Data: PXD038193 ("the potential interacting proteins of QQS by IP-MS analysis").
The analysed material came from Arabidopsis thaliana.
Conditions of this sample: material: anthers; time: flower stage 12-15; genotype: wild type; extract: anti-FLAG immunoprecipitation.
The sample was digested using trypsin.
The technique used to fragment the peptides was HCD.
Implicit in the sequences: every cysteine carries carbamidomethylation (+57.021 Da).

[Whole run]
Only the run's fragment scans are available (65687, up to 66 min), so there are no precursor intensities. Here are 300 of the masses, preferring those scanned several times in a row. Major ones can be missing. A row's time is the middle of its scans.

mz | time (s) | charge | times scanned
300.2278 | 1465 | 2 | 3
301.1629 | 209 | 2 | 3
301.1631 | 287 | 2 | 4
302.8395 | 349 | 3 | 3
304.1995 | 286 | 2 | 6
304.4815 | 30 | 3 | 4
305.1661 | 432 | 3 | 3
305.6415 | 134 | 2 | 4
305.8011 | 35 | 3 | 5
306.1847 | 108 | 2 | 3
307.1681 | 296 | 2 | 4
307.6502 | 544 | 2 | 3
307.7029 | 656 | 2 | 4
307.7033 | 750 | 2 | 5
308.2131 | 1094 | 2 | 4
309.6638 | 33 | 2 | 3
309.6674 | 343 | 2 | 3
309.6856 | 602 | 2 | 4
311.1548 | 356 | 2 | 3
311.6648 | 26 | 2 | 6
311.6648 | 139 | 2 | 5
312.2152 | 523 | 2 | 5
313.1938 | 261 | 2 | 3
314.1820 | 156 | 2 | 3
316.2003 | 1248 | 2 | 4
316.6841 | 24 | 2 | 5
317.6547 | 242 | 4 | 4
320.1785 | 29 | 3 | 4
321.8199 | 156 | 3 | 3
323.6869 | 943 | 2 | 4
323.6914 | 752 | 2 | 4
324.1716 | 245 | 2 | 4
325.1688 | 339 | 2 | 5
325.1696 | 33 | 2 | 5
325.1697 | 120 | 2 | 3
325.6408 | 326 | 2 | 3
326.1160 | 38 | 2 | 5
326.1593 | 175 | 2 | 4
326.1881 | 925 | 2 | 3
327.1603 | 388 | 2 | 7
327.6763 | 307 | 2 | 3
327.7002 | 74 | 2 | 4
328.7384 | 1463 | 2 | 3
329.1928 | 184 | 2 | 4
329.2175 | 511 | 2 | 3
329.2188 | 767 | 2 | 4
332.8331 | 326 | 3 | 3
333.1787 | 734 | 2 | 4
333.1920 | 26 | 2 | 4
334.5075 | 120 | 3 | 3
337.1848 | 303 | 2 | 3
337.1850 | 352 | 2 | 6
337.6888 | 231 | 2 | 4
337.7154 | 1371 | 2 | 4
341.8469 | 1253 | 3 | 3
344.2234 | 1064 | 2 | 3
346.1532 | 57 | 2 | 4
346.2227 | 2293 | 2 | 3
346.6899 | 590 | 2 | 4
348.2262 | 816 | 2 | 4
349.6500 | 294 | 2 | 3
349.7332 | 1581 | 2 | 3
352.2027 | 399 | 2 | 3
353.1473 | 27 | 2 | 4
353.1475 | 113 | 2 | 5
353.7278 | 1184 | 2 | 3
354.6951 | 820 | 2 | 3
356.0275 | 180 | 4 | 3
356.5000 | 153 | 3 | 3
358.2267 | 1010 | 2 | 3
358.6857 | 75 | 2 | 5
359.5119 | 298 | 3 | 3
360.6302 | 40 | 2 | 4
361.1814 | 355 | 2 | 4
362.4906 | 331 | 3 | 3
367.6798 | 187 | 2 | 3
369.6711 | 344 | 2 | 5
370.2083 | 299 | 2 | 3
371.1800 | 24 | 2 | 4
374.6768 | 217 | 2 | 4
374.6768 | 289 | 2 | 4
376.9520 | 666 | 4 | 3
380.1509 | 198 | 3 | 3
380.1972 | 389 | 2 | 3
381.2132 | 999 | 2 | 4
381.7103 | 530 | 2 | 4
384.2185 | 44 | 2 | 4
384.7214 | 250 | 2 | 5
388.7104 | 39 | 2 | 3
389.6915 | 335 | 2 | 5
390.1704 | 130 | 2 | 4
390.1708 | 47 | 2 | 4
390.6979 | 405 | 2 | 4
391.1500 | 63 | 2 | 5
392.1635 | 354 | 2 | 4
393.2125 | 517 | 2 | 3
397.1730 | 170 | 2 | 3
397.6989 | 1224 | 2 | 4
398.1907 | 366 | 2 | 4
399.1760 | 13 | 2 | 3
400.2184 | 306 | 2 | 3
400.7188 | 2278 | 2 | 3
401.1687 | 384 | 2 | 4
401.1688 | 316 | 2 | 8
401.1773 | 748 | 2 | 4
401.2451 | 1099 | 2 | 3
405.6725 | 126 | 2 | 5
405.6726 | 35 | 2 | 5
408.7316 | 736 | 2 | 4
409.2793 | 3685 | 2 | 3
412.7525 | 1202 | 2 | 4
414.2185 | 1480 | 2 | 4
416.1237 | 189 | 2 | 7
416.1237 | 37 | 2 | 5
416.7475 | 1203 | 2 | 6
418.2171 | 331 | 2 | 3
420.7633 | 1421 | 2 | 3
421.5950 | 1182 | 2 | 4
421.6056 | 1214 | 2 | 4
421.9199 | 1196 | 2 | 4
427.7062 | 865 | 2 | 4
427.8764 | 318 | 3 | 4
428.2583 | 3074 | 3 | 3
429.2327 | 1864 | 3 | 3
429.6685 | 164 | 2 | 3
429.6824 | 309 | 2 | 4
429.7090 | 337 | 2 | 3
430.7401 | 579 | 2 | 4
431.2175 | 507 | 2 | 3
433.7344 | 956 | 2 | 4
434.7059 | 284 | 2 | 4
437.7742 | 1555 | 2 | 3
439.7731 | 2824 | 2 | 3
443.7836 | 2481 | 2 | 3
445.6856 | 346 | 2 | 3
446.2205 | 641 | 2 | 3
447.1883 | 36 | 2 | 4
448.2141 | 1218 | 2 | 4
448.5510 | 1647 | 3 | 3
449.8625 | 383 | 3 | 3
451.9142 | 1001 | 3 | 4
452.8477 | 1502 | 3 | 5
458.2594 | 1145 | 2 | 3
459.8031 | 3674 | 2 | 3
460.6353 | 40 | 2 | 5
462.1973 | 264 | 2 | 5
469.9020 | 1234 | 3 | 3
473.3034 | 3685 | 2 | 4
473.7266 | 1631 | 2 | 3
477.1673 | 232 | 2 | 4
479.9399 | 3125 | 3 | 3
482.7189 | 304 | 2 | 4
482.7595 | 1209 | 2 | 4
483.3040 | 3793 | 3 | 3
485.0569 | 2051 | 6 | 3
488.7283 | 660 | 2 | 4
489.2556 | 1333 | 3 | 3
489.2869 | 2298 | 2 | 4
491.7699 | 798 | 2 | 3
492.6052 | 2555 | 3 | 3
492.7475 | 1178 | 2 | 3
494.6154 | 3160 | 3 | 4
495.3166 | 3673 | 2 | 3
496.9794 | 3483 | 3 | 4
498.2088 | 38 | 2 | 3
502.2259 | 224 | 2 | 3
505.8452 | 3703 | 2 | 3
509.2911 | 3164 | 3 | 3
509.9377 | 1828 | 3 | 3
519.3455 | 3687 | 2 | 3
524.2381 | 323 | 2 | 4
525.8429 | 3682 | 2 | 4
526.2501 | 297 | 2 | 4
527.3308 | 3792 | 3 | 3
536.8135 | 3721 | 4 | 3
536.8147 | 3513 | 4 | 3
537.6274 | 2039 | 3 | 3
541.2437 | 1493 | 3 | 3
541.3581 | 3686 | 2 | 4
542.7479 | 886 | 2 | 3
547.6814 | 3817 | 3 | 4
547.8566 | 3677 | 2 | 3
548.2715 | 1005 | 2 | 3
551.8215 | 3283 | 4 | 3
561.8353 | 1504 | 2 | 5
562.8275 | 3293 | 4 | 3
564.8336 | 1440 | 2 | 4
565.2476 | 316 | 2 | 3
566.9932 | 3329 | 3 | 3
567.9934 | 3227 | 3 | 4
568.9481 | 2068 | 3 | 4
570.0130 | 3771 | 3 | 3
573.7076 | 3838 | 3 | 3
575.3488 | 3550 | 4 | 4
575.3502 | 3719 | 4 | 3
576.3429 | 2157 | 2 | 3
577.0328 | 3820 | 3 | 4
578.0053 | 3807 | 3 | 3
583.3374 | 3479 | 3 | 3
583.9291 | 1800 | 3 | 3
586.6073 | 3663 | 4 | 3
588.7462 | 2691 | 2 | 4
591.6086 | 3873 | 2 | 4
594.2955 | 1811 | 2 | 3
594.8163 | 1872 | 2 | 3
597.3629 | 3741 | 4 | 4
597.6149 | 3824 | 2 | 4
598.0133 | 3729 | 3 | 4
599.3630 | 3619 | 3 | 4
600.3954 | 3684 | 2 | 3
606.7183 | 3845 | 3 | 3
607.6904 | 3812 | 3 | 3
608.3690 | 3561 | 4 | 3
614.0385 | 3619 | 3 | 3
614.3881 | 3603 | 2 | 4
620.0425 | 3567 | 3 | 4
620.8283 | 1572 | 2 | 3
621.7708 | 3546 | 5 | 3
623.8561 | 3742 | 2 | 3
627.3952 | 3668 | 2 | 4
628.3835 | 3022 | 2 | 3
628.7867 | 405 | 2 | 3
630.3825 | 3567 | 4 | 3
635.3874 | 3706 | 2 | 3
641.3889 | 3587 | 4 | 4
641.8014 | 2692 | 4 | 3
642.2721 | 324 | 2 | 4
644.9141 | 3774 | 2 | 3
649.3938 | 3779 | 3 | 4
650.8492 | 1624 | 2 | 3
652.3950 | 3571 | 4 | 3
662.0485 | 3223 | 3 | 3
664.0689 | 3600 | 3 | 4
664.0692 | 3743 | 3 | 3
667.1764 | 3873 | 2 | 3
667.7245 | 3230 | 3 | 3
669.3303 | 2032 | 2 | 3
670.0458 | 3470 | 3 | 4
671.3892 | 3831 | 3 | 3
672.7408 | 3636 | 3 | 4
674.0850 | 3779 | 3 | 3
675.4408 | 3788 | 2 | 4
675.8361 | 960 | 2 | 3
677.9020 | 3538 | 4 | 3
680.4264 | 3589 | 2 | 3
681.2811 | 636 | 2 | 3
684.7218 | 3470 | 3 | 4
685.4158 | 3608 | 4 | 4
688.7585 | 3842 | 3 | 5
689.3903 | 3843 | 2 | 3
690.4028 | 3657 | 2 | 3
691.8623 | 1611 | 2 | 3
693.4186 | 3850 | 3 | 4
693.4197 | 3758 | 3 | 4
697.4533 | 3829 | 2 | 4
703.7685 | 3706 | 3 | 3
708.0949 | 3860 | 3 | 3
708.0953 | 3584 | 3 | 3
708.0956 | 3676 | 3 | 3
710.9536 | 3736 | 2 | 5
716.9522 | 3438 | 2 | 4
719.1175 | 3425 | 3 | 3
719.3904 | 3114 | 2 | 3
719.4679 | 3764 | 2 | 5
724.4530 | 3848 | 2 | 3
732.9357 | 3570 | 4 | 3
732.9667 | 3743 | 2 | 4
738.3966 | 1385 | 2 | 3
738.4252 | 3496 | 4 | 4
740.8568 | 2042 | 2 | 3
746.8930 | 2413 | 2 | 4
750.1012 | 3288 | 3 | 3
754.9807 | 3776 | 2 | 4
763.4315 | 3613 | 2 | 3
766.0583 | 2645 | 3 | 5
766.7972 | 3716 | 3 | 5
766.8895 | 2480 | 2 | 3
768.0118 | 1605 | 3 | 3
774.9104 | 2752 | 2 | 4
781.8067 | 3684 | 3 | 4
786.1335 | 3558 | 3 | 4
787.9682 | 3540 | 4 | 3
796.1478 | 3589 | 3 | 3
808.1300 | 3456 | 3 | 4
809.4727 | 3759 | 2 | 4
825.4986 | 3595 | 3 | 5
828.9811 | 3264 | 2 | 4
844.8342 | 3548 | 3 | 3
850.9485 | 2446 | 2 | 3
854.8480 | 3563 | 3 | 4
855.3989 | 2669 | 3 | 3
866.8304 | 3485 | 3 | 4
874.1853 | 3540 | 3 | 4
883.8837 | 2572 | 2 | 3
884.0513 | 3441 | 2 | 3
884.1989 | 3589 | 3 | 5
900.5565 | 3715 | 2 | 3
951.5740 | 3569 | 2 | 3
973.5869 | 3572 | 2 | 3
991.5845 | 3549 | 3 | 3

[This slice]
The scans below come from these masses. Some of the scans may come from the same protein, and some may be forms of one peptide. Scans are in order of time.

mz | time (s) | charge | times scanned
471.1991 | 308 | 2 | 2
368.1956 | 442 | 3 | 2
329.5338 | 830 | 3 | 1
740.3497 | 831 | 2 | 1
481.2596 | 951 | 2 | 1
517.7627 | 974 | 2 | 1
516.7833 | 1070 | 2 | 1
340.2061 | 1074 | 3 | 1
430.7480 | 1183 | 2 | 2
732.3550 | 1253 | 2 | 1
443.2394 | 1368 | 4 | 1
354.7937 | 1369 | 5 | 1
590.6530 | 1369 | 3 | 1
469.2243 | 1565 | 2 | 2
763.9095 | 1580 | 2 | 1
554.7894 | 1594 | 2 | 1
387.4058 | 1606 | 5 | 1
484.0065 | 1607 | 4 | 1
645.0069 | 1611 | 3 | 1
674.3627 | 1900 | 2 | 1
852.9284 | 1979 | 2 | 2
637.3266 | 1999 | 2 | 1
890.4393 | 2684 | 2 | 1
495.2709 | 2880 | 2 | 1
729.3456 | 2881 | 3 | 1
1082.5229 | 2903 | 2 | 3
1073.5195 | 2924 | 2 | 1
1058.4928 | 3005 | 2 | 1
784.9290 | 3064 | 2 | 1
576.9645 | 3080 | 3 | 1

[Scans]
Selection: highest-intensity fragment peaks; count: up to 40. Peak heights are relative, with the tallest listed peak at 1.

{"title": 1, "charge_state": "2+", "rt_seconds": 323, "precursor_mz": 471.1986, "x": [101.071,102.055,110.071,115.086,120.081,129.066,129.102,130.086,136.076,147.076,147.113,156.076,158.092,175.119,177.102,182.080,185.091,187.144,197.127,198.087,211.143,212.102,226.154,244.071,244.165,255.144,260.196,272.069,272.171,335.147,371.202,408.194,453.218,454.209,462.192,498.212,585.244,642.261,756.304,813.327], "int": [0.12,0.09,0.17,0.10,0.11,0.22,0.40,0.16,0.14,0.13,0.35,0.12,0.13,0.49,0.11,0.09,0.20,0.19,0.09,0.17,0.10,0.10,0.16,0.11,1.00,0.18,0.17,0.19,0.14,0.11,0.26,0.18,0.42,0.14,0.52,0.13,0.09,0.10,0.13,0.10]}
Peptide call: QGGGGSYCR
How sure: almost certain, 99%
Assigned peaks: 175.119 is y(1); 335.147 is y(2); 498.212 is y(3); 585.244 is y(4); 642.261 is y(5); 756.304 is y(7); 813.327 is y(8); 101.071 is a(1); 158.092 is a(2); 462.192 is p-18^2; 136.076 is immonium Y

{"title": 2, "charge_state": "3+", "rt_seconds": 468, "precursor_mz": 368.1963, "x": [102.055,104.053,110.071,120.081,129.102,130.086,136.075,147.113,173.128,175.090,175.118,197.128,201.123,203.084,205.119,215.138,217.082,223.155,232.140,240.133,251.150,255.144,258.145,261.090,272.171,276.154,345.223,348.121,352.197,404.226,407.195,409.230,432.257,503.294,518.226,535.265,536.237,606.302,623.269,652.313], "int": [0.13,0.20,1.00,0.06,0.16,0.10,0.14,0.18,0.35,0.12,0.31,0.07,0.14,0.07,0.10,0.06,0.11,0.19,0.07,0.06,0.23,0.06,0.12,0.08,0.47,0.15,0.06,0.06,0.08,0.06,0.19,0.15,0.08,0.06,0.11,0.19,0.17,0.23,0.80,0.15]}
Peptide call: HLTVNEHPR
How sure: almost certain, 99%
Assigned peaks: 175.118 is y(1); 272.171 is y(2); 409.230 is y(3); 205.119 is y(3)^2; 652.313 is y(5); 251.150 is b(2); 352.197 is b(3); 255.144 is y(2)-17; 223.155 is a(2); 102.055 is immonium E; 110.071 is immonium H

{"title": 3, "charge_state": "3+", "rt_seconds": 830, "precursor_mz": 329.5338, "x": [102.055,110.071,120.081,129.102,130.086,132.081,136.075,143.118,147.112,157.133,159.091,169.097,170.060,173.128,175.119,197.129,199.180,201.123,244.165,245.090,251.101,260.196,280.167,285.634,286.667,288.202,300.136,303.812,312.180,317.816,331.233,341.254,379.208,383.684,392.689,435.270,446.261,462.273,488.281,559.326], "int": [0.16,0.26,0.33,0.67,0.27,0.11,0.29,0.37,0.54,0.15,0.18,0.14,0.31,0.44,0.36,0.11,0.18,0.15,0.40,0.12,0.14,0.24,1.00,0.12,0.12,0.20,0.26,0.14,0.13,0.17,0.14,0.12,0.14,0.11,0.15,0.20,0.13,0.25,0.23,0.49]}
Peptide call: KLVEADALK
How sure: highly likely, 90%
Assigned peaks: 147.112 is y(1); 260.196 is y(2); 331.233 is y(3); 446.261 is y(4); 341.254 is b(3); 129.102 is y(1)-18; 130.086 is y(1)-17; 102.055 is immonium E

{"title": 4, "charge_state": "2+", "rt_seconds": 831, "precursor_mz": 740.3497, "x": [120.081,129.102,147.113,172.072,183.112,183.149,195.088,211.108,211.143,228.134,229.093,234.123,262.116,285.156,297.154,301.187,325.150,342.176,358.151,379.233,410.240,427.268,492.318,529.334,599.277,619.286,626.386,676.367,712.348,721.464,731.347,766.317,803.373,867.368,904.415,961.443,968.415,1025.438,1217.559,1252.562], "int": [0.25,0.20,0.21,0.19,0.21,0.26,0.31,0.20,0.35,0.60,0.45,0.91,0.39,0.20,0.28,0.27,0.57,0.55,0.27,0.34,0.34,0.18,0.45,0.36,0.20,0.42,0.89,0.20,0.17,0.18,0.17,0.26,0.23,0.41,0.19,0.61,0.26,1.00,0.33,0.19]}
Peptide call: LNGGLGTTM(ox)GCTGPK
How sure: almost certain, 99%
Assigned peaks: 147.113 is y(1); 301.187 is y(3); 619.286 is y(6); 766.317 is y(7); 867.368 is y(8); 968.415 is y(9); 1025.438 is y(10); 1252.562 is y(13); 228.134 is b(2); 285.156 is b(3); 342.176 is b(4); 129.102 is y(1)-18; 803.373 is y(8)-64; 904.415 is y(9)-64; 961.443 is y(10)-64; 211.108 is b(2)-17; 325.150 is b(4)-17; 731.347 is p-18^2; 229.093 is internal NGG

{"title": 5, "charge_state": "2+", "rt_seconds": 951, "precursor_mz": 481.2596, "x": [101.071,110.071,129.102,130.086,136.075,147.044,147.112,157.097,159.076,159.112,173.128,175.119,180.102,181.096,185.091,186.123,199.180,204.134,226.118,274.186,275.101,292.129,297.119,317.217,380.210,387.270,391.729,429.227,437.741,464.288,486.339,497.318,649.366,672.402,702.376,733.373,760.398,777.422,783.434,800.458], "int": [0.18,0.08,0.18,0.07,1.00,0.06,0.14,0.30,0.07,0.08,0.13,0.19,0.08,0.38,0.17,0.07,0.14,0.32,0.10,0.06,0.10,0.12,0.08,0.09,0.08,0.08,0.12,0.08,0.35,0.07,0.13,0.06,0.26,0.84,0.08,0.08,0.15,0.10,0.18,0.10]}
Peptide call: SPQGQFLGK
How sure: almost certain, 99%
Assigned peaks: 147.112 is y(1); 204.134 is y(2); 317.217 is y(3); 464.288 is y(4); 649.366 is y(6); 777.422 is y(7); 437.741 is y(8)^2; 185.091 is b(2); 129.102 is y(1)-18; 130.086 is y(1)-17; 186.123 is y(2)-18; 760.398 is y(7)-17; 429.227 is y(8)-17^2; 157.097 is a(2); 101.071 is immonium Q

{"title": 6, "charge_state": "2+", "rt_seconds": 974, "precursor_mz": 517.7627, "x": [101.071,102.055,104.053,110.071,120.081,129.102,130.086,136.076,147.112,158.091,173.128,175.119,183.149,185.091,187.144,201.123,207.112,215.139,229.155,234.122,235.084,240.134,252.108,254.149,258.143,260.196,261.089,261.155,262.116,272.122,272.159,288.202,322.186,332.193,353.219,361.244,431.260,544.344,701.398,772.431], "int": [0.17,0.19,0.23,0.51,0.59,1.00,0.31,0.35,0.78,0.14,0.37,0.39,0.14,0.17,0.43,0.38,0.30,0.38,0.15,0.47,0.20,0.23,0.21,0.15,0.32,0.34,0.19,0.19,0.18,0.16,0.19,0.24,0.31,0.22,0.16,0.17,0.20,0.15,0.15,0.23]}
Peptide call: ETMEIVANK
How sure: almost certain, 98%
Assigned peaks: 147.112 is y(1); 261.155 is y(2); 332.193 is y(3); 431.260 is y(4); 544.344 is y(5); 129.102 is y(1)-18; 130.086 is y(1)-17; 102.055 is a(1); 104.053 is immonium M

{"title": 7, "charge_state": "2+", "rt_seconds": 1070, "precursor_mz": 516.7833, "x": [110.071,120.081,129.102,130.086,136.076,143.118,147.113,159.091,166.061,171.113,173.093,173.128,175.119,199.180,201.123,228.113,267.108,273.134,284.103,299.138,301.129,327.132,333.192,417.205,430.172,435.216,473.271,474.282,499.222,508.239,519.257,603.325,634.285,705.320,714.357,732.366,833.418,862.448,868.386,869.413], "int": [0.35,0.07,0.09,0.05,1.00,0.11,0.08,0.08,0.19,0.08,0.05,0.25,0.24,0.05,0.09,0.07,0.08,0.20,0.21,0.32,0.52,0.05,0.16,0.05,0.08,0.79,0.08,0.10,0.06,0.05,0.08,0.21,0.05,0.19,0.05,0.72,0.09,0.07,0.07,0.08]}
Peptide call: VASDIEGITK
How sure: about even, 60%
Assigned peaks: 147.113 is y(1); 862.448 is y(8); 171.113 is b(2); 129.102 is y(1)-18; 130.086 is y(1)-17; 143.118 is a(2)
Probably co-isolated: YHEEWIR/2 at m/z 516.75, with 175.119 is y(1); 301.129 is b(2); 430.172 is b(3); 474.282 is y(3); 603.325 is y(4); 732.366 is y(5)

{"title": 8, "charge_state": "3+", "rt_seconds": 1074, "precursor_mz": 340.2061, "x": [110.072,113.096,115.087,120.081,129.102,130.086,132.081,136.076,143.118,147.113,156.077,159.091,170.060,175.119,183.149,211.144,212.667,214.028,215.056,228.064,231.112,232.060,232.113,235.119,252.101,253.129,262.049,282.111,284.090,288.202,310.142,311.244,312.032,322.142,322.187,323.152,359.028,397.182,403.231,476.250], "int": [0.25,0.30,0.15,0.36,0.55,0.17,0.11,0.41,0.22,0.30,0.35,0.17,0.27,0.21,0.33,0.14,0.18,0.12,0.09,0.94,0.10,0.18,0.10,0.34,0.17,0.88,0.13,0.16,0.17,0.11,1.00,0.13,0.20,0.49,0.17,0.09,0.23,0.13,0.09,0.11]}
Peptide call: IKPISGGIPH
How sure: less likely, 35%
Assigned peaks: 156.077 is y(1); 253.129 is y(2); 235.119 is y(2)-18; 311.244 is a(3); 110.072 is immonium H

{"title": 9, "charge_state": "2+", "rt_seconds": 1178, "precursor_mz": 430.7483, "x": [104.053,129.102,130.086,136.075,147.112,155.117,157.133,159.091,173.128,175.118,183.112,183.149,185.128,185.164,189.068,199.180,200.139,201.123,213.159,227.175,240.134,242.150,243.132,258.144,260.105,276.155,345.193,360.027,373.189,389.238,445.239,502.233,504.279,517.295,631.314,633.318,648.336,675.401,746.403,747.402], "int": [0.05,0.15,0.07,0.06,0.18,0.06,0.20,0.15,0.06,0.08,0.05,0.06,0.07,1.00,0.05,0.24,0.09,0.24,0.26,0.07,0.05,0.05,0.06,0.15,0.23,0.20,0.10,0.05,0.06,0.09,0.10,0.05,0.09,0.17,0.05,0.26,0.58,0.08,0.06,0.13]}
Peptide call: LVMGAIEK
How sure: almost certain, 99%
Assigned peaks: 147.112 is y(1); 276.155 is y(2); 389.238 is y(3); 517.295 is y(5); 648.336 is y(6); 747.402 is y(7); 213.159 is b(2); 129.102 is y(1)-18; 130.086 is y(1)-17; 258.144 is y(2)-18; 631.314 is y(6)-17; 185.164 is a(2); 157.133 is internal AI-28; 185.128 is internal AI; 189.068 is internal MG; 242.150 is internal GAI; 243.132 is internal IE; 260.105 is internal MGA; 373.189 is internal MGAI; 104.053 is immonium M

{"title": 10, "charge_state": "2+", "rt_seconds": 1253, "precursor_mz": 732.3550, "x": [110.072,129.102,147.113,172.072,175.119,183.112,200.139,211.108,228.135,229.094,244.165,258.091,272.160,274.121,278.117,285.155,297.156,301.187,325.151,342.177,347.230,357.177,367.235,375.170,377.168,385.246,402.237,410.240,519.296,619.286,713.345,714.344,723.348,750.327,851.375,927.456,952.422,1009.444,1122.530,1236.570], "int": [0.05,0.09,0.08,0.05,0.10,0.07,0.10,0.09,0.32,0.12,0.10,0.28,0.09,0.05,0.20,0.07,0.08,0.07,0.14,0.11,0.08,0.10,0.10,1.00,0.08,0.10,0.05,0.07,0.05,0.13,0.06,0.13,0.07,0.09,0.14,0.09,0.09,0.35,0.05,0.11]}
Against scan 4, this peptide measures about 15.99 Da lighter. Shared peaks include that scan's b(2), b(3), b(4), y(1), y(3) and y(6). Shifted by that mass: scan 4's y(7) to 750.327, y(8) to 851.375, y(9) to 952.422, y(10) to 1009.444, y(13) to 1236.570.
Peptide call: LNGGLGTTMGCTGPK
How sure: almost certain, 99%
Assigned peaks: 147.113 is y(1); 244.165 is y(2); 301.187 is y(3); 402.237 is y(4); 619.286 is y(6); 750.327 is y(7); 851.375 is y(8); 952.422 is y(9); 1009.444 is y(10); 1122.530 is y(11); 1236.570 is y(13); 228.135 is b(2); 285.155 is b(3); 342.177 is b(4); 129.102 is y(1)-18; 211.108 is b(2)-17; 325.151 is b(4)-17; 200.139 is a(2); 723.348 is p-18^2; 172.072 is internal NG; 229.094 is internal NGG; 272.160 is internal LGT

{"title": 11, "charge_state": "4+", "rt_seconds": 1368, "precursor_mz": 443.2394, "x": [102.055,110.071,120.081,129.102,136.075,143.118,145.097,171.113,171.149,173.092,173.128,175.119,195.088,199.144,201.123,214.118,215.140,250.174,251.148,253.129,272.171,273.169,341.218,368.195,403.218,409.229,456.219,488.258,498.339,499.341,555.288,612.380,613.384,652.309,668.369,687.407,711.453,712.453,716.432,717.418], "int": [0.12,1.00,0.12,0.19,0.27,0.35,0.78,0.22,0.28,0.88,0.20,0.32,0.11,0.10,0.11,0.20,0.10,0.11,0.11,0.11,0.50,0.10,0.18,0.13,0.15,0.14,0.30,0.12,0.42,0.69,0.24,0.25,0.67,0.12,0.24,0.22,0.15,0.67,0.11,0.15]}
Relative to scan 2, the neutral mass is about 667.36 Da heavier. Recurring here: scan 2's y(1), y(2), y(3) and y(5).
Peptide call: SRPDVLHLTVNEHPR
How sure: almost certain, 99%
Assigned peaks: 175.119 is y(1); 272.171 is y(2); 409.229 is y(3); 652.309 is y(5); 368.195 is y(9)^3; 456.219 is b(4); 555.288 is b(5); 668.369 is b(6); 403.218 is b(7)^2; 102.055 is immonium E; 110.071 is immonium H

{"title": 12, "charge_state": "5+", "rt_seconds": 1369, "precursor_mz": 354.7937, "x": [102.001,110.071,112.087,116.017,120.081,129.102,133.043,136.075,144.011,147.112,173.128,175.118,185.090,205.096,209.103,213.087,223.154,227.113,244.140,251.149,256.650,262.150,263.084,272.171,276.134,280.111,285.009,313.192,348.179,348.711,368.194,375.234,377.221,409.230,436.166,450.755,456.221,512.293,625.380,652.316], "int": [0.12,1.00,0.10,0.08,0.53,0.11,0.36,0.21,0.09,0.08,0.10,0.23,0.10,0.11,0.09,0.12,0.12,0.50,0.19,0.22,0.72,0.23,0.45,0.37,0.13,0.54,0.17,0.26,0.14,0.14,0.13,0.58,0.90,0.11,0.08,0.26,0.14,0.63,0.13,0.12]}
The same neutral mass as scan 11, in a different charge state and at about the same time. Recurring here: scan 11's b(4), y(1), y(2), y(3), y(5) and y(9)^3.
Peptide call: SRPDVLHLTVNEHPR
How sure: almost certain, 99%
Assigned peaks: 175.118 is y(1); 272.171 is y(2); 409.230 is y(3); 652.316 is y(5); 368.194 is y(9)^3; 244.140 is b(2); 456.221 is b(4); 227.113 is b(2)-17; 450.755 is b(8)-18^2; 110.071 is immonium H; 112.087 is immonium R-17

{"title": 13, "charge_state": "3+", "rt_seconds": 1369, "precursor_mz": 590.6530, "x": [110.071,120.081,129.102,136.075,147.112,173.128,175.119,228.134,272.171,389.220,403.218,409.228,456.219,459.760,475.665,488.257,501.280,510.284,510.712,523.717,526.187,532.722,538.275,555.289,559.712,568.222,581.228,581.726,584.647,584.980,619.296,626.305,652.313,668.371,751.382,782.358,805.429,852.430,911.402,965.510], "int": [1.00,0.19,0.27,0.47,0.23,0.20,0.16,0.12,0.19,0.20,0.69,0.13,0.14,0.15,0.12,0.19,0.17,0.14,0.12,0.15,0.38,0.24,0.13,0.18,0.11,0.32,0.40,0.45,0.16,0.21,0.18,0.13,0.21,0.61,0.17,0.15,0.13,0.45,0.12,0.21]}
Same neutral mass as scan 12, at another charge and at about the same time. The peaks in common include scan 12's b(4), y(1), y(2), y(3) and y(5).
Peptide call: SRPDVLHLTVNEHPR
How sure: almost certain, 99%
Assigned peaks: 175.119 is y(1); 272.171 is y(2); 409.228 is y(3); 538.275 is y(4); 652.313 is y(5); 751.382 is y(6); 852.430 is y(7); 965.510 is y(8); 456.219 is b(4); 555.289 is b(5); 668.371 is b(6); 805.429 is b(7); 403.218 is b(7)^2; 459.760 is b(8)^2; 510.284 is b(9)^2; 501.280 is b(9)-18^2; 584.647 is p-18^3; 584.980 is p-17^3; 110.071 is immonium H

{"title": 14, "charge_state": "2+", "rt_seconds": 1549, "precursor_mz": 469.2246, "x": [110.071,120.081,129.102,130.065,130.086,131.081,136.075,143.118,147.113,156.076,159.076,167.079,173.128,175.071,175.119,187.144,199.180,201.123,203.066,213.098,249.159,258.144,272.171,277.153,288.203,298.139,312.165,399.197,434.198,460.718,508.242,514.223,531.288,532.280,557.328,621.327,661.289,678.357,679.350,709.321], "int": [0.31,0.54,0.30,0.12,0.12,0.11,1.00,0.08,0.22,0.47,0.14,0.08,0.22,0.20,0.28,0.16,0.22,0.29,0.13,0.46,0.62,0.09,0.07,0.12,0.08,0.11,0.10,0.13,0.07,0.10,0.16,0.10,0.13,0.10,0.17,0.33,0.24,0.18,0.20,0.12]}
Peptide call: LYFDSVGH
How sure: almost certain, 99%
Assigned peaks: 156.076 is y(1); 213.098 is y(2); 312.165 is y(3); 399.197 is y(4); 514.223 is y(5); 661.289 is y(6); 277.153 is b(2); 249.159 is a(2); 175.071 is internal DS-28; 203.066 is internal DS; 110.071 is immonium H; 120.081 is immonium F; 136.075 is immonium Y

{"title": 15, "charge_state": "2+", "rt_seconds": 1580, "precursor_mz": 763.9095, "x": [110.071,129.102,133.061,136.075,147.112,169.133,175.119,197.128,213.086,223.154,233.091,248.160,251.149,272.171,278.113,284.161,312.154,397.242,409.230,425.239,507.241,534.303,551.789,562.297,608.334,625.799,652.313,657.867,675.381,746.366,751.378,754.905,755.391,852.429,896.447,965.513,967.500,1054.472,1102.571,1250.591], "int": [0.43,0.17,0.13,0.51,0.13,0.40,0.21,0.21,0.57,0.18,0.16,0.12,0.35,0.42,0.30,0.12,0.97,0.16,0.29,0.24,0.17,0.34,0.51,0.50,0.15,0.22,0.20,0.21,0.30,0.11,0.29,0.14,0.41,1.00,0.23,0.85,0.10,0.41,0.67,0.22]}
Relative to scan 11, the neutral mass is about 243.12 Da lighter. The peaks in common include that scan's y(1), y(2), y(3) and y(5). Shifted by that mass: scan 11's b(6) to 425.239 (b(4) here).
Peptide call: PDVLHLTVNEHPR
How sure: almost certain, 99%
Assigned peaks: 175.119 is y(1); 272.171 is y(2); 409.230 is y(3); 652.313 is y(5); 751.378 is y(6); 852.429 is y(7); 965.513 is y(8); 1102.571 is y(9); 551.789 is y(9)^2; 608.334 is y(10)^2; 657.867 is y(11)^2; 213.086 is b(2); 312.154 is b(3); 425.239 is b(4); 562.297 is b(5); 675.381 is b(6); 284.161 is a(3); 397.242 is a(4); 534.303 is a(5); 754.905 is p-18^2; 755.391 is p-17^2; 223.154 is internal LH-28; 251.149 is internal LH; 110.071 is immonium H

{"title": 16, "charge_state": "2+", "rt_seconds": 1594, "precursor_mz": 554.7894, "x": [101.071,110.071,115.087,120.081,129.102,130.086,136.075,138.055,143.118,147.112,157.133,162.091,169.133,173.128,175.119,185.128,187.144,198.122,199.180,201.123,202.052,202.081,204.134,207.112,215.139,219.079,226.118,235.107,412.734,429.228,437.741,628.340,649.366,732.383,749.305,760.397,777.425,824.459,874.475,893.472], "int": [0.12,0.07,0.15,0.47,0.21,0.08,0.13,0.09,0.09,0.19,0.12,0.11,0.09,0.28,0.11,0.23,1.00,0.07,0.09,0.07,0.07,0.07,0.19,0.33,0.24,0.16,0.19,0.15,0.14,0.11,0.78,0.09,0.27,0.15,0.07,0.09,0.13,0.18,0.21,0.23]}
Against scan 5, the neutral mass is about 147.06 Da heavier. Recurring here: that scan's y(1), y(2), y(6), y(7) and y(8)^2.
Peptide call: FSPQGQFLGK
How sure: highly likely, 90%
Assigned peaks: 147.112 is y(1); 204.134 is y(2); 649.366 is y(6); 777.425 is y(7); 874.475 is y(8); 437.741 is y(8)^2; 235.107 is b(2); 129.102 is y(1)-18; 130.086 is y(1)-17; 760.397 is y(7)-17; 429.228 is y(8)-17^2; 207.112 is a(2); 101.071 is immonium Q; 120.081 is immonium F

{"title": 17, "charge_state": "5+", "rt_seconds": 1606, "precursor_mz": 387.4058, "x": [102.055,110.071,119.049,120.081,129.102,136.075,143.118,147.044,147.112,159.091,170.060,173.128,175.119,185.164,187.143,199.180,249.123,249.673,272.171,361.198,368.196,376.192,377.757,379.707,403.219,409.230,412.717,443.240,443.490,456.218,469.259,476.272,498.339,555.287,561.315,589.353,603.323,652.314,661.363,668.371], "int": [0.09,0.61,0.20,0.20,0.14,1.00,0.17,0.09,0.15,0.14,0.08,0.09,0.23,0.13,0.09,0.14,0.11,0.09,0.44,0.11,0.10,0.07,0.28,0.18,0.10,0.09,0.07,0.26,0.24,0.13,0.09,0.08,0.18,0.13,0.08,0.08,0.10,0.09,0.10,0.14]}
Relative to scan 13, the neutral mass is about 163.06 Da heavier. The peaks in common include that scan's y(1), y(2), y(3) and y(5).
Peptide call: YSRPDVLHLTVNEHPR
How sure: more likely than not, 80%
Assigned peaks: 175.119 is y(1); 272.171 is y(2); 409.230 is y(3); 652.314 is y(5); 376.192 is y(6)^2; 368.196 is y(9)^3; 361.198 is b(9)^3; 456.218 is internal SRPD; 102.055 is immonium E; 110.071 is immonium H; 136.075 is immonium Y

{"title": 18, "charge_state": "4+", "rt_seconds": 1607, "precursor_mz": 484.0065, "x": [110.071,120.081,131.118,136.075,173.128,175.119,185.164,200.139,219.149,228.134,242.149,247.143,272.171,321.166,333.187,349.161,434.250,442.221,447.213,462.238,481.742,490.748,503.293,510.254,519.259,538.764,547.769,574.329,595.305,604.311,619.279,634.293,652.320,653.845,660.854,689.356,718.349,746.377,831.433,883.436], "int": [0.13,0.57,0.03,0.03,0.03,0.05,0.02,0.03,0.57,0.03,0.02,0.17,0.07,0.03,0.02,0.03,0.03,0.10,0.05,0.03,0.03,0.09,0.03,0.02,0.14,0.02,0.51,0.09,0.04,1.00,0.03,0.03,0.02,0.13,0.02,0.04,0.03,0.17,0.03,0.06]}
Compared with scan 13, the neutral mass is about 163.06 Da heavier. Recurring here: that scan's y(1), y(2) and y(5). Moved by the same mass: that scan's b(4) to 619.279 (b(5) here), b(5) to 718.349 (b(6) here), b(6) to 831.433 (b(7) here).
Peptide call: YSRPDVLHLTVNEHPR
How sure: highly likely, 90%
Assigned peaks: 175.119 is y(1); 272.171 is y(2); 652.320 is y(5); 619.279 is b(5); 718.349 is b(6); 831.433 is b(7); 110.071 is immonium H; 136.075 is immonium Y

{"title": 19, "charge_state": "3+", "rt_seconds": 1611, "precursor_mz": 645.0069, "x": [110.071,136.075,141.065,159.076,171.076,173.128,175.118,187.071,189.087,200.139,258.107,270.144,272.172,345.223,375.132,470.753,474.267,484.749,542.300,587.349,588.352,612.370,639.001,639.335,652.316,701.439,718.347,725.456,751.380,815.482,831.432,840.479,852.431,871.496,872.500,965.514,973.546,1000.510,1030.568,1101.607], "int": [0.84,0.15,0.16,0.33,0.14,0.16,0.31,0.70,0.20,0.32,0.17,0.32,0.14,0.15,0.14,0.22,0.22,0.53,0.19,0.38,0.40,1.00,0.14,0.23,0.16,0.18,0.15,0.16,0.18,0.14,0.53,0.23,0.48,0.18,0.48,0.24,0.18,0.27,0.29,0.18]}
The same neutral mass as scan 18, in a different charge state and at about the same time. Shared peaks include that scan's b(6), b(7), y(1), y(2) and y(5).
Peptide call: YSRPDVLHLTVNEHPR
How sure: almost certain, 99%
Assigned peaks: 175.118 is y(1); 272.172 is y(2); 652.316 is y(5); 751.380 is y(6); 852.431 is y(7); 965.514 is y(8); 718.347 is b(6); 831.432 is b(7); 484.749 is b(8)^2; 639.001 is p-18^3; 639.335 is p-17^3; 110.071 is immonium H; 136.075 is immonium Y

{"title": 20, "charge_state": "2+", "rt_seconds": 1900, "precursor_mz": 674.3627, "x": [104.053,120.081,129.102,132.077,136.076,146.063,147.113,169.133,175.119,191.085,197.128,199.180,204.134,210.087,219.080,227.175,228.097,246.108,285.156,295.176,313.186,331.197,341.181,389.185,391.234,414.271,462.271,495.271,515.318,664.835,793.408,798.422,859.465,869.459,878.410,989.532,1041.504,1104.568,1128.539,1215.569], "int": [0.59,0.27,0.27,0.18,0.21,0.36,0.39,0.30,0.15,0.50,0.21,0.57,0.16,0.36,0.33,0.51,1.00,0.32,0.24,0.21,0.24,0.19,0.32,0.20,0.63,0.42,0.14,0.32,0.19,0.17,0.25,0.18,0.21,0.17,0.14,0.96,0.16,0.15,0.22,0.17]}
Peptide call: GSTIPVYDTPIGK
How sure: almost certain, 99%
Assigned peaks: 147.113 is y(1); 204.134 is y(2); 414.271 is y(4); 515.318 is y(5); 793.408 is y(7); 989.532 is y(9); 495.271 is y(9)^2; 246.108 is b(3); 129.102 is y(1)-18; 228.097 is b(3)-18; 341.181 is b(4)-18; 136.076 is immonium Y

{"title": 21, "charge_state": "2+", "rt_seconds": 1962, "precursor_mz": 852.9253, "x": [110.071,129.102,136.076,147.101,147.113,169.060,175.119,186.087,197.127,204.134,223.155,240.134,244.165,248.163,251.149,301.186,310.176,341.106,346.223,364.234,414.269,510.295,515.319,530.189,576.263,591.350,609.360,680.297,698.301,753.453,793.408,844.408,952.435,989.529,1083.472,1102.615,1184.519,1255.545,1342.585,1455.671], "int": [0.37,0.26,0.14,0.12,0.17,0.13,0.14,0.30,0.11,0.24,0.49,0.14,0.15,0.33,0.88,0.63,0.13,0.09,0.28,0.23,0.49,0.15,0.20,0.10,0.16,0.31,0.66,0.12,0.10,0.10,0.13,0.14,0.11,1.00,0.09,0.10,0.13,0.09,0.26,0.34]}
Against scan 20, the neutral mass is about 357.13 Da heavier. Shared peaks include scan 20's y(1), y(2), y(4), y(5), y(7) and y(9).
Peptide call: GQGDGSTIPVYDTPIGK
How sure: almost certain, 99%
Assigned peaks: 147.113 is y(1); 204.134 is y(2); 414.269 is y(4); 515.319 is y(5); 793.408 is y(7); 989.529 is y(9); 1102.615 is y(10); 186.087 is b(2); 129.102 is y(1)-18; 169.060 is b(2)-17; 341.106 is b(4)-17; 844.408 is p-17^2; 576.263 is internal PVYDT; 136.076 is immonium Y

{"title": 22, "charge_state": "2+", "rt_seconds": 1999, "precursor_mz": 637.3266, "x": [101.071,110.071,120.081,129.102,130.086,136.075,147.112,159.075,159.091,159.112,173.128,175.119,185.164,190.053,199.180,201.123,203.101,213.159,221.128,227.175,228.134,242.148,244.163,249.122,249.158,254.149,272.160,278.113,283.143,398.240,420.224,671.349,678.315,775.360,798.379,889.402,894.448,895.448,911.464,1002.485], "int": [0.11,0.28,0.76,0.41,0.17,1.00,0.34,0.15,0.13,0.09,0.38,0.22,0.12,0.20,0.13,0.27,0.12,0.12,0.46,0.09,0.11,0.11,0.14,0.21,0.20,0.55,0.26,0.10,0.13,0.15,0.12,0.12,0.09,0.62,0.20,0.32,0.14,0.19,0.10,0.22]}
Peptide call: ASILNPEESWK
How sure: almost certain, 99%
Assigned peaks: 147.112 is y(1); 420.224 is y(3); 775.360 is y(6); 889.402 is y(7); 1002.485 is y(8); 159.075 is b(2); 272.160 is b(3); 129.102 is y(1)-18; 130.086 is y(1)-17; 254.149 is b(3)-18; 244.163 is a(3); 159.091 is immonium W

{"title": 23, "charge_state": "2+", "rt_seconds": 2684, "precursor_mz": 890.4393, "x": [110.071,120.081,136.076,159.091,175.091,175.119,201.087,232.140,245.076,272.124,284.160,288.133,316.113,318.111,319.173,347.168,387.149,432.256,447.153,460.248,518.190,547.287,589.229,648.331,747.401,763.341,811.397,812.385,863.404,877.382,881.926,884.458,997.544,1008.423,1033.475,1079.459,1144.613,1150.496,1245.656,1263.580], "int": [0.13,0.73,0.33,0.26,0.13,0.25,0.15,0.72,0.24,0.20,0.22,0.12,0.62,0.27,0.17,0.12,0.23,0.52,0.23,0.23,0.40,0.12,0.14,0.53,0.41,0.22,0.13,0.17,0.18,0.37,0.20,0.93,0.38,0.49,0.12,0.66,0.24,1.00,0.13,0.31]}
Peptide call: ASFNDTFIHVTDLSGR
How sure: almost certain, 99%
Assigned peaks: 175.119 is y(1); 232.140 is y(2); 319.173 is y(3); 432.256 is y(4); 547.287 is y(5); 648.331 is y(6); 747.401 is y(7); 884.458 is y(8); 997.544 is y(9); 1144.613 is y(10); 1245.656 is y(11); 811.397 is y(14)^2; 1033.475 is b(9); 288.133 is b(3)-18; 518.190 is b(5)-17; 881.926 is p-17^2; 110.071 is immonium H; 120.081 is immonium F

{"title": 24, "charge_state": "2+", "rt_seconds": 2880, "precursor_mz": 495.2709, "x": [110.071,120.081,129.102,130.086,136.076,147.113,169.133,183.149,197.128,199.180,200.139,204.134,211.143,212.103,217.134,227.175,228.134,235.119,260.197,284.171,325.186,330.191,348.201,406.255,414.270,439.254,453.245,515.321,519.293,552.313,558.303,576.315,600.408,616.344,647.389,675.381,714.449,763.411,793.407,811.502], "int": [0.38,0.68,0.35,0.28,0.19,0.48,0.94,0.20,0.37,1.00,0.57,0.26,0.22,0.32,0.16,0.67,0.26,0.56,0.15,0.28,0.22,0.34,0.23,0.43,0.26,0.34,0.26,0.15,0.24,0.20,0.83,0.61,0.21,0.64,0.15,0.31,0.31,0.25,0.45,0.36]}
Against scan 20, this peptide measures about 358.18 Da lighter. Shared peaks include that scan's y(1), y(2), y(4), y(5) and y(7).
Peptide call: PVYDTPIGK
How sure: almost certain, 99%
Assigned peaks: 147.113 is y(1); 204.134 is y(2); 414.270 is y(4); 515.321 is y(5); 793.407 is y(7); 197.128 is b(2); 129.102 is y(1)-18; 130.086 is y(1)-17; 169.133 is a(2); 136.076 is immonium Y

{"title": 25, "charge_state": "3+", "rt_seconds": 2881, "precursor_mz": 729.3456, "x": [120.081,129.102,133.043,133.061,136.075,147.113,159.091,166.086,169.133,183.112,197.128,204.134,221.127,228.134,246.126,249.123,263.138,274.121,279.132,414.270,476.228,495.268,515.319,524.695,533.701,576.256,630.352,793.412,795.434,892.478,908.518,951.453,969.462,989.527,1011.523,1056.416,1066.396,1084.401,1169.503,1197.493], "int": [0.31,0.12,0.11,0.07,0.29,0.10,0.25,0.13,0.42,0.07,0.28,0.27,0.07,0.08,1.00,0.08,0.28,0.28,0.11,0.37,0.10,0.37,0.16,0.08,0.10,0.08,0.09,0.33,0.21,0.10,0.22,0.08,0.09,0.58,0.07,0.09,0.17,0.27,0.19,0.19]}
Relative to scan 21, this peptide measures about 481.18 Da heavier. Recurring here: scan 21's y(1), y(2), y(4), y(5), y(7) and y(9).
Peptide call: CIWGQGDGSTIPVYDTPIGK with a sodium ion in place of a proton (+21.982 Da); the site is not settled
How sure: highly likely, 90%
Assigned peaks: 147.113 is y(1); 204.134 is y(2); 414.270 is y(4); 515.319 is y(5); 793.412 is y(7); 892.478 is y(8); 989.527 is y(9); 495.268 is y(9)^2; 274.121 is b(2); 1084.401 is b(10); 1197.493 is b(11); 129.102 is y(1)-18; 1066.396 is b(10)-18; 133.043 is a(1); 246.126 is a(2); 1056.416 is a(10); 1169.503 is a(11); 169.133 is internal PV-28; 197.128 is internal PV; 263.138 is internal VY; 136.075 is immonium Y; 159.091 is immonium W

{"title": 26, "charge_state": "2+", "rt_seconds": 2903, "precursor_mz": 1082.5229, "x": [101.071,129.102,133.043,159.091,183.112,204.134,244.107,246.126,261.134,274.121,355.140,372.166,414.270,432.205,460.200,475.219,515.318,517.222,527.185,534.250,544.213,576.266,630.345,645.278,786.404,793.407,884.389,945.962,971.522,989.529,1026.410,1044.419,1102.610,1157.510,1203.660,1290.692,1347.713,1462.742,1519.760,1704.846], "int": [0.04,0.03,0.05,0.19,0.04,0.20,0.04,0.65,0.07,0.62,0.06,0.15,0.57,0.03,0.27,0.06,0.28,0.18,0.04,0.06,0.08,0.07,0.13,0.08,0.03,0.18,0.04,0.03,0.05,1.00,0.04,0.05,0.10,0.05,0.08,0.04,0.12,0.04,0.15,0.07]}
Against scan 25, this peptide measures about 21.98 Da lighter. The peaks in common include that scan's b(2), y(2), y(4), y(5), y(7) and y(9).
Peptide call: CIWGQGDGSTIPVYDTPIGK
How sure: almost certain, 99%
Assigned peaks: 204.134 is y(2); 414.270 is y(4); 515.318 is y(5); 630.345 is y(6); 793.407 is y(7); 989.529 is y(9); 1102.610 is y(10); 1203.660 is y(11); 1290.692 is y(12); 1347.713 is y(13); 1462.742 is y(14); 1519.760 is y(15); 1704.846 is y(17); 945.962 is y(18)^2; 274.121 is b(2); 460.200 is b(3); 517.222 is b(4); 645.278 is b(5); 129.102 is y(1)-18; 971.522 is y(9)-18; 1044.419 is b(10)-18; 1157.510 is b(11)-18; 133.043 is a(1); 246.126 is a(2); 432.205 is a(3); 244.107 is internal WG; 372.166 is internal WGQ; 475.219 is internal PVYD; 576.266 is internal PVYDT; 101.071 is immonium Q; 159.091 is immonium W

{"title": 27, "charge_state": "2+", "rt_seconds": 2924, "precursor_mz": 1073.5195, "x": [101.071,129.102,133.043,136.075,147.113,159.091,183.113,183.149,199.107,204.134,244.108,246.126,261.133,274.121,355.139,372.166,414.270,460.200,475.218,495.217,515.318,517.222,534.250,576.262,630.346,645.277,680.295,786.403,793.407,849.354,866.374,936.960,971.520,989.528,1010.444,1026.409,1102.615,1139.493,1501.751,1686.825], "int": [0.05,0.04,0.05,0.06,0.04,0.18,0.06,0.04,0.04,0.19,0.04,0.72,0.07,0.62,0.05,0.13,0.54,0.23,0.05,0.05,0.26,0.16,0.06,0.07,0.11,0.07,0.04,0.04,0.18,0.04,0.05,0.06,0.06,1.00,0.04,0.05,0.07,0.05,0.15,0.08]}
Compared with scan 26, the neutral mass is about 18.01 Da lighter. Recurring here: that scan's b(5), y(2), y(4), y(5), y(6), y(7), y(9) and y(10). Moved by the same mass, divided by the ion's charge: scan 26's y(15) to 1501.751, y(17) to 1686.825, y(18)^2 to 936.960.
Peptide call: CIWGQGD(-h2o)GSTIPVYDTPIGK
How sure: about even, 55%
Not ruled out: CIWGQGDGS(-h2o)TIPVYDTPIGK, less likely, 15%; CIWGQGDGST(-h2o)IPVYDTPIGK, less likely, 15%
Too few site-determining ions to place the modification firmly.
Assigned peaks, assuming the first: 147.113 is y(1); 204.134 is y(2); 414.270 is y(4); 515.318 is y(5); 630.346 is y(6); 793.407 is y(7); 989.528 is y(9); 1102.615 is y(10); 1501.751 is y(15); 1686.825 is y(17); 936.960 is y(18)^2; 274.121 is b(2); 460.200 is b(3); 517.222 is b(4); 645.277 is b(5); 129.102 is y(1)-18; 971.520 is y(9)-18; 1026.409 is b(10)-18; 1139.493 is b(11)-18; 133.043 is a(1); 246.126 is a(2); 199.107 is internal TP; 244.108 is internal WG; 372.166 is internal WGQ; 475.218 is internal PVYD; 576.262 is internal PVYDT; 101.071 is immonium Q; 136.075 is immonium Y; 159.091 is immonium W

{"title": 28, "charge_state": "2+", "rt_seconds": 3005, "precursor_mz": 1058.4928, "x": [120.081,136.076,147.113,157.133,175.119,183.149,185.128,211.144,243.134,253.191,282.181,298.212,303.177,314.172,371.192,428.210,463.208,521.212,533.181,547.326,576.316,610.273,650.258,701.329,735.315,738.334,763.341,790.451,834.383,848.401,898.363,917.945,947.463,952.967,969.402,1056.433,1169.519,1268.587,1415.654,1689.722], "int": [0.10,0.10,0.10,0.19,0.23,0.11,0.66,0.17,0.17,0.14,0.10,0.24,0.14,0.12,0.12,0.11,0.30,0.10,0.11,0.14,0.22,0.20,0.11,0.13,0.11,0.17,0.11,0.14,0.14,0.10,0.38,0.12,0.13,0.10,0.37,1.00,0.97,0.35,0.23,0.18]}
Peptide call: IAIEGGCFVLSACQFCQR
How sure: almost certain, 99%
Assigned peaks: 175.119 is y(1); 303.177 is y(2); 463.208 is y(3); 610.273 is y(4); 738.334 is y(5); 898.363 is y(6); 969.402 is y(7); 1056.433 is y(8); 1169.519 is y(9); 1268.587 is y(10); 1415.654 is y(11); 1689.722 is y(14); 185.128 is b(2); 298.212 is b(3); 701.329 is b(7); 848.401 is b(8); 947.463 is b(9); 157.133 is a(2); 243.134 is internal IE; 314.172 is internal AIE; 371.192 is internal AIEG; 120.081 is immonium F

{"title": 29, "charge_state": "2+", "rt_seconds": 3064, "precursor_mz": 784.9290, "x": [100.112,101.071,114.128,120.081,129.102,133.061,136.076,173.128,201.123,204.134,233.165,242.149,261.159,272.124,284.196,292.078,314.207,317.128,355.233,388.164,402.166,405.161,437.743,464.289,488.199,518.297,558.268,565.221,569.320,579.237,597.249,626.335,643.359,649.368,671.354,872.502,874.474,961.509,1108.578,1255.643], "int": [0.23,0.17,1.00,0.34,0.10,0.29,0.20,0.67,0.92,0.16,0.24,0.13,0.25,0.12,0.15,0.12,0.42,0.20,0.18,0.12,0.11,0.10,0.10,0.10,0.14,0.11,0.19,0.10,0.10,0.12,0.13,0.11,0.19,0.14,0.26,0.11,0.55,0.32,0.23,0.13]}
Compared with scan 16, this peptide measures about 460.28 Da heavier. Recurring here: that scan's y(2), y(6), y(8) and y(8)^2.
Peptide call: TVLFFSPQGQFLGK
How sure: almost certain, 99%
Assigned peaks: 204.134 is y(2); 464.289 is y(4); 649.368 is y(6); 874.474 is y(8); 437.743 is y(8)^2; 961.509 is y(9); 1108.578 is y(10); 1255.643 is y(11); 201.123 is b(2); 314.207 is b(3); 129.102 is y(1)-18; 173.128 is a(2); 233.165 is internal LF-28; 261.159 is internal LF; 558.268 is internal PQGQF; 671.354 is internal PQGQFL; 101.071 is immonium Q; 120.081 is immonium F

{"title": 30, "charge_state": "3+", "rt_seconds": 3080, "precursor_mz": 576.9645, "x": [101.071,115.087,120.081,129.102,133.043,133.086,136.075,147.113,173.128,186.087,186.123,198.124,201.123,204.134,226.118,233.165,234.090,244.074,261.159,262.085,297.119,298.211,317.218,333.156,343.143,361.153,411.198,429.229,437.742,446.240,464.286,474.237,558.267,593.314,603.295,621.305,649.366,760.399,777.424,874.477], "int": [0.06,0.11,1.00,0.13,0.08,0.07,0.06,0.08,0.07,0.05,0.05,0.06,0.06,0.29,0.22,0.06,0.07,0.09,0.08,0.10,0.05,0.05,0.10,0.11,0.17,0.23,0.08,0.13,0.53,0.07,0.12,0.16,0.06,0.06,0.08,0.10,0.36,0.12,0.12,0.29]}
Against scan 29, this peptide measures about 160.03 Da heavier. The peaks in common include that scan's y(2), y(4), y(6), y(8) and y(8)^2. Shifted by that mass: that scan's b(2) to 361.153 (b(3) here), b(3) to 474.237 (b(4) here).
Peptide call: CTVLFFSPQGQFLGK
How sure: almost certain, 99%
Assigned peaks: 147.113 is y(1); 204.134 is y(2); 317.218 is y(3); 464.286 is y(4); 649.366 is y(6); 777.424 is y(7); 874.477 is y(8); 437.742 is y(8)^2; 262.085 is b(2); 361.153 is b(3); 474.237 is b(4); 621.305 is b(5); 129.102 is y(1)-18; 186.123 is y(2)-18; 760.399 is y(7)-17; 429.229 is y(8)-17^2; 244.074 is b(2)-18; 343.143 is b(3)-18; 603.295 is b(5)-18; 133.043 is a(1); 234.090 is a(2); 333.156 is a(3); 446.240 is a(4); 593.314 is a(5); 173.128 is internal TV-28; 186.087 is internal QG; 198.124 is internal PQ-28; 201.123 is internal TV; 226.118 is internal PQ; 233.165 is internal LF-28; 261.159 is internal LF; 411.198 is internal PQGQ; 558.267 is internal PQGQF; 101.071 is immonium Q; 120.081 is immonium F

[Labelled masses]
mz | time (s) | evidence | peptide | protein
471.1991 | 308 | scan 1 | QGGGGSYCR | GRP3S
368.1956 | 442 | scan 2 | HLTVNEHPR | NIT1
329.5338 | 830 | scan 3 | KLVEADALK | UGP2 (or a close relative)
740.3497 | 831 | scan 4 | LNGGLGTTM(ox)GCTGPK | UGP2 (or a close relative)
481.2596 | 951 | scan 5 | SPQGQFLGK | NIT1 (or a close relative)
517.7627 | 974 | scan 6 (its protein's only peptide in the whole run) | ETMEIVANK | AGAL1 (rests on one peptide)
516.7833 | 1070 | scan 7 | VASDIEGITK (uncertain) | RPH8A (or a close relative), if the peptide is right
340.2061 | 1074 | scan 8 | IKPISGGIPH (only a guess) | glucose-6-phosphate 1-epimerase (Q9FJY6), if the peptide is right
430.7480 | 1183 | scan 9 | LVMGAIEK | NIT1 (or a close relative)
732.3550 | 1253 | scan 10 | LNGGLGTTMGCTGPK | UGP2 (or a close relative)
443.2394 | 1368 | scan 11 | SRPDVLHLTVNEHPR | NIT1
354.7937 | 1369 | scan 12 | SRPDVLHLTVNEHPR | NIT1
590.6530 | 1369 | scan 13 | SRPDVLHLTVNEHPR | NIT1
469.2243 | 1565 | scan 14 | LYFDSVGH | NIT1 (or a close relative)
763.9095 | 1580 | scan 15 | PDVLHLTVNEHPR | NIT1
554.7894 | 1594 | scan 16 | FSPQGQFLGK | NIT1 (or a close relative)
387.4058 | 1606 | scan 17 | YSRPDVLHLTVNEHPR (uncertain) | NIT1, if the peptide is right
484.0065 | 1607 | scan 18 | YSRPDVLHLTVNEHPR | NIT1
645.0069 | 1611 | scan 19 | YSRPDVLHLTVNEHPR | NIT1
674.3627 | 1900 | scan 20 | GSTIPVYDTPIGK | NIT1 (or a close relative)
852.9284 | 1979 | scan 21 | GQGDGSTIPVYDTPIGK | NIT1 (or a close relative)
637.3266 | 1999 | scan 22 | ASILNPEESWK | RPH8A (or a close relative)
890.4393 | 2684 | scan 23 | ASFNDTFIHVTDLSGR | RPS14A (or a close relative)
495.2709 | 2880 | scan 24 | PVYDTPIGK | NIT1 (or a close relative)
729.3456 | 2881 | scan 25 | CIWGQGDGSTIPVYDTPIGK, carrying a sodium ion in place of a proton (+21.982 Da) at an undetermined site | NIT1 (or a close relative)
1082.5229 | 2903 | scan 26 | CIWGQGDGSTIPVYDTPIGK | NIT1 (or a close relative)
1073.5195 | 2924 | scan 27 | CIWGQGD(-h2o)GSTIPVYDTPIGK (site uncertain) | NIT1 (or a close relative)
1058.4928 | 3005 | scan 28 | IAIEGGCFVLSACQFCQR | NIT1
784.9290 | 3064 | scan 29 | TVLFFSPQGQFLGK | NIT1
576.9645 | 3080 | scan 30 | CTVLFFSPQGQFLGK | NIT1

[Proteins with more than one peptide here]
- Scans 2, 5, 9, 11, 12, 13, 14, 15, 16, 18, 19, 20, 21, 24, 25, 26, 27, 28, 29 and 30: 15 peptides of Nitrilase 1 (NIT1, P32961). These scans cover residues 121-128, 135-149, 161-180, 224-241 and 305-328 of its 346 residues. 8 of the peptides could also come from a close relative. Scan 17 may belong here too.
- Scans 3, 4 and 10: 2 peptides of UTP--glucose-1-phosphate uridylyltransferase 2 (UGP2, Q9M9P3). These scans cover residues 85-99 and 306-314 of its 469 residues. Each could also come from a close relative.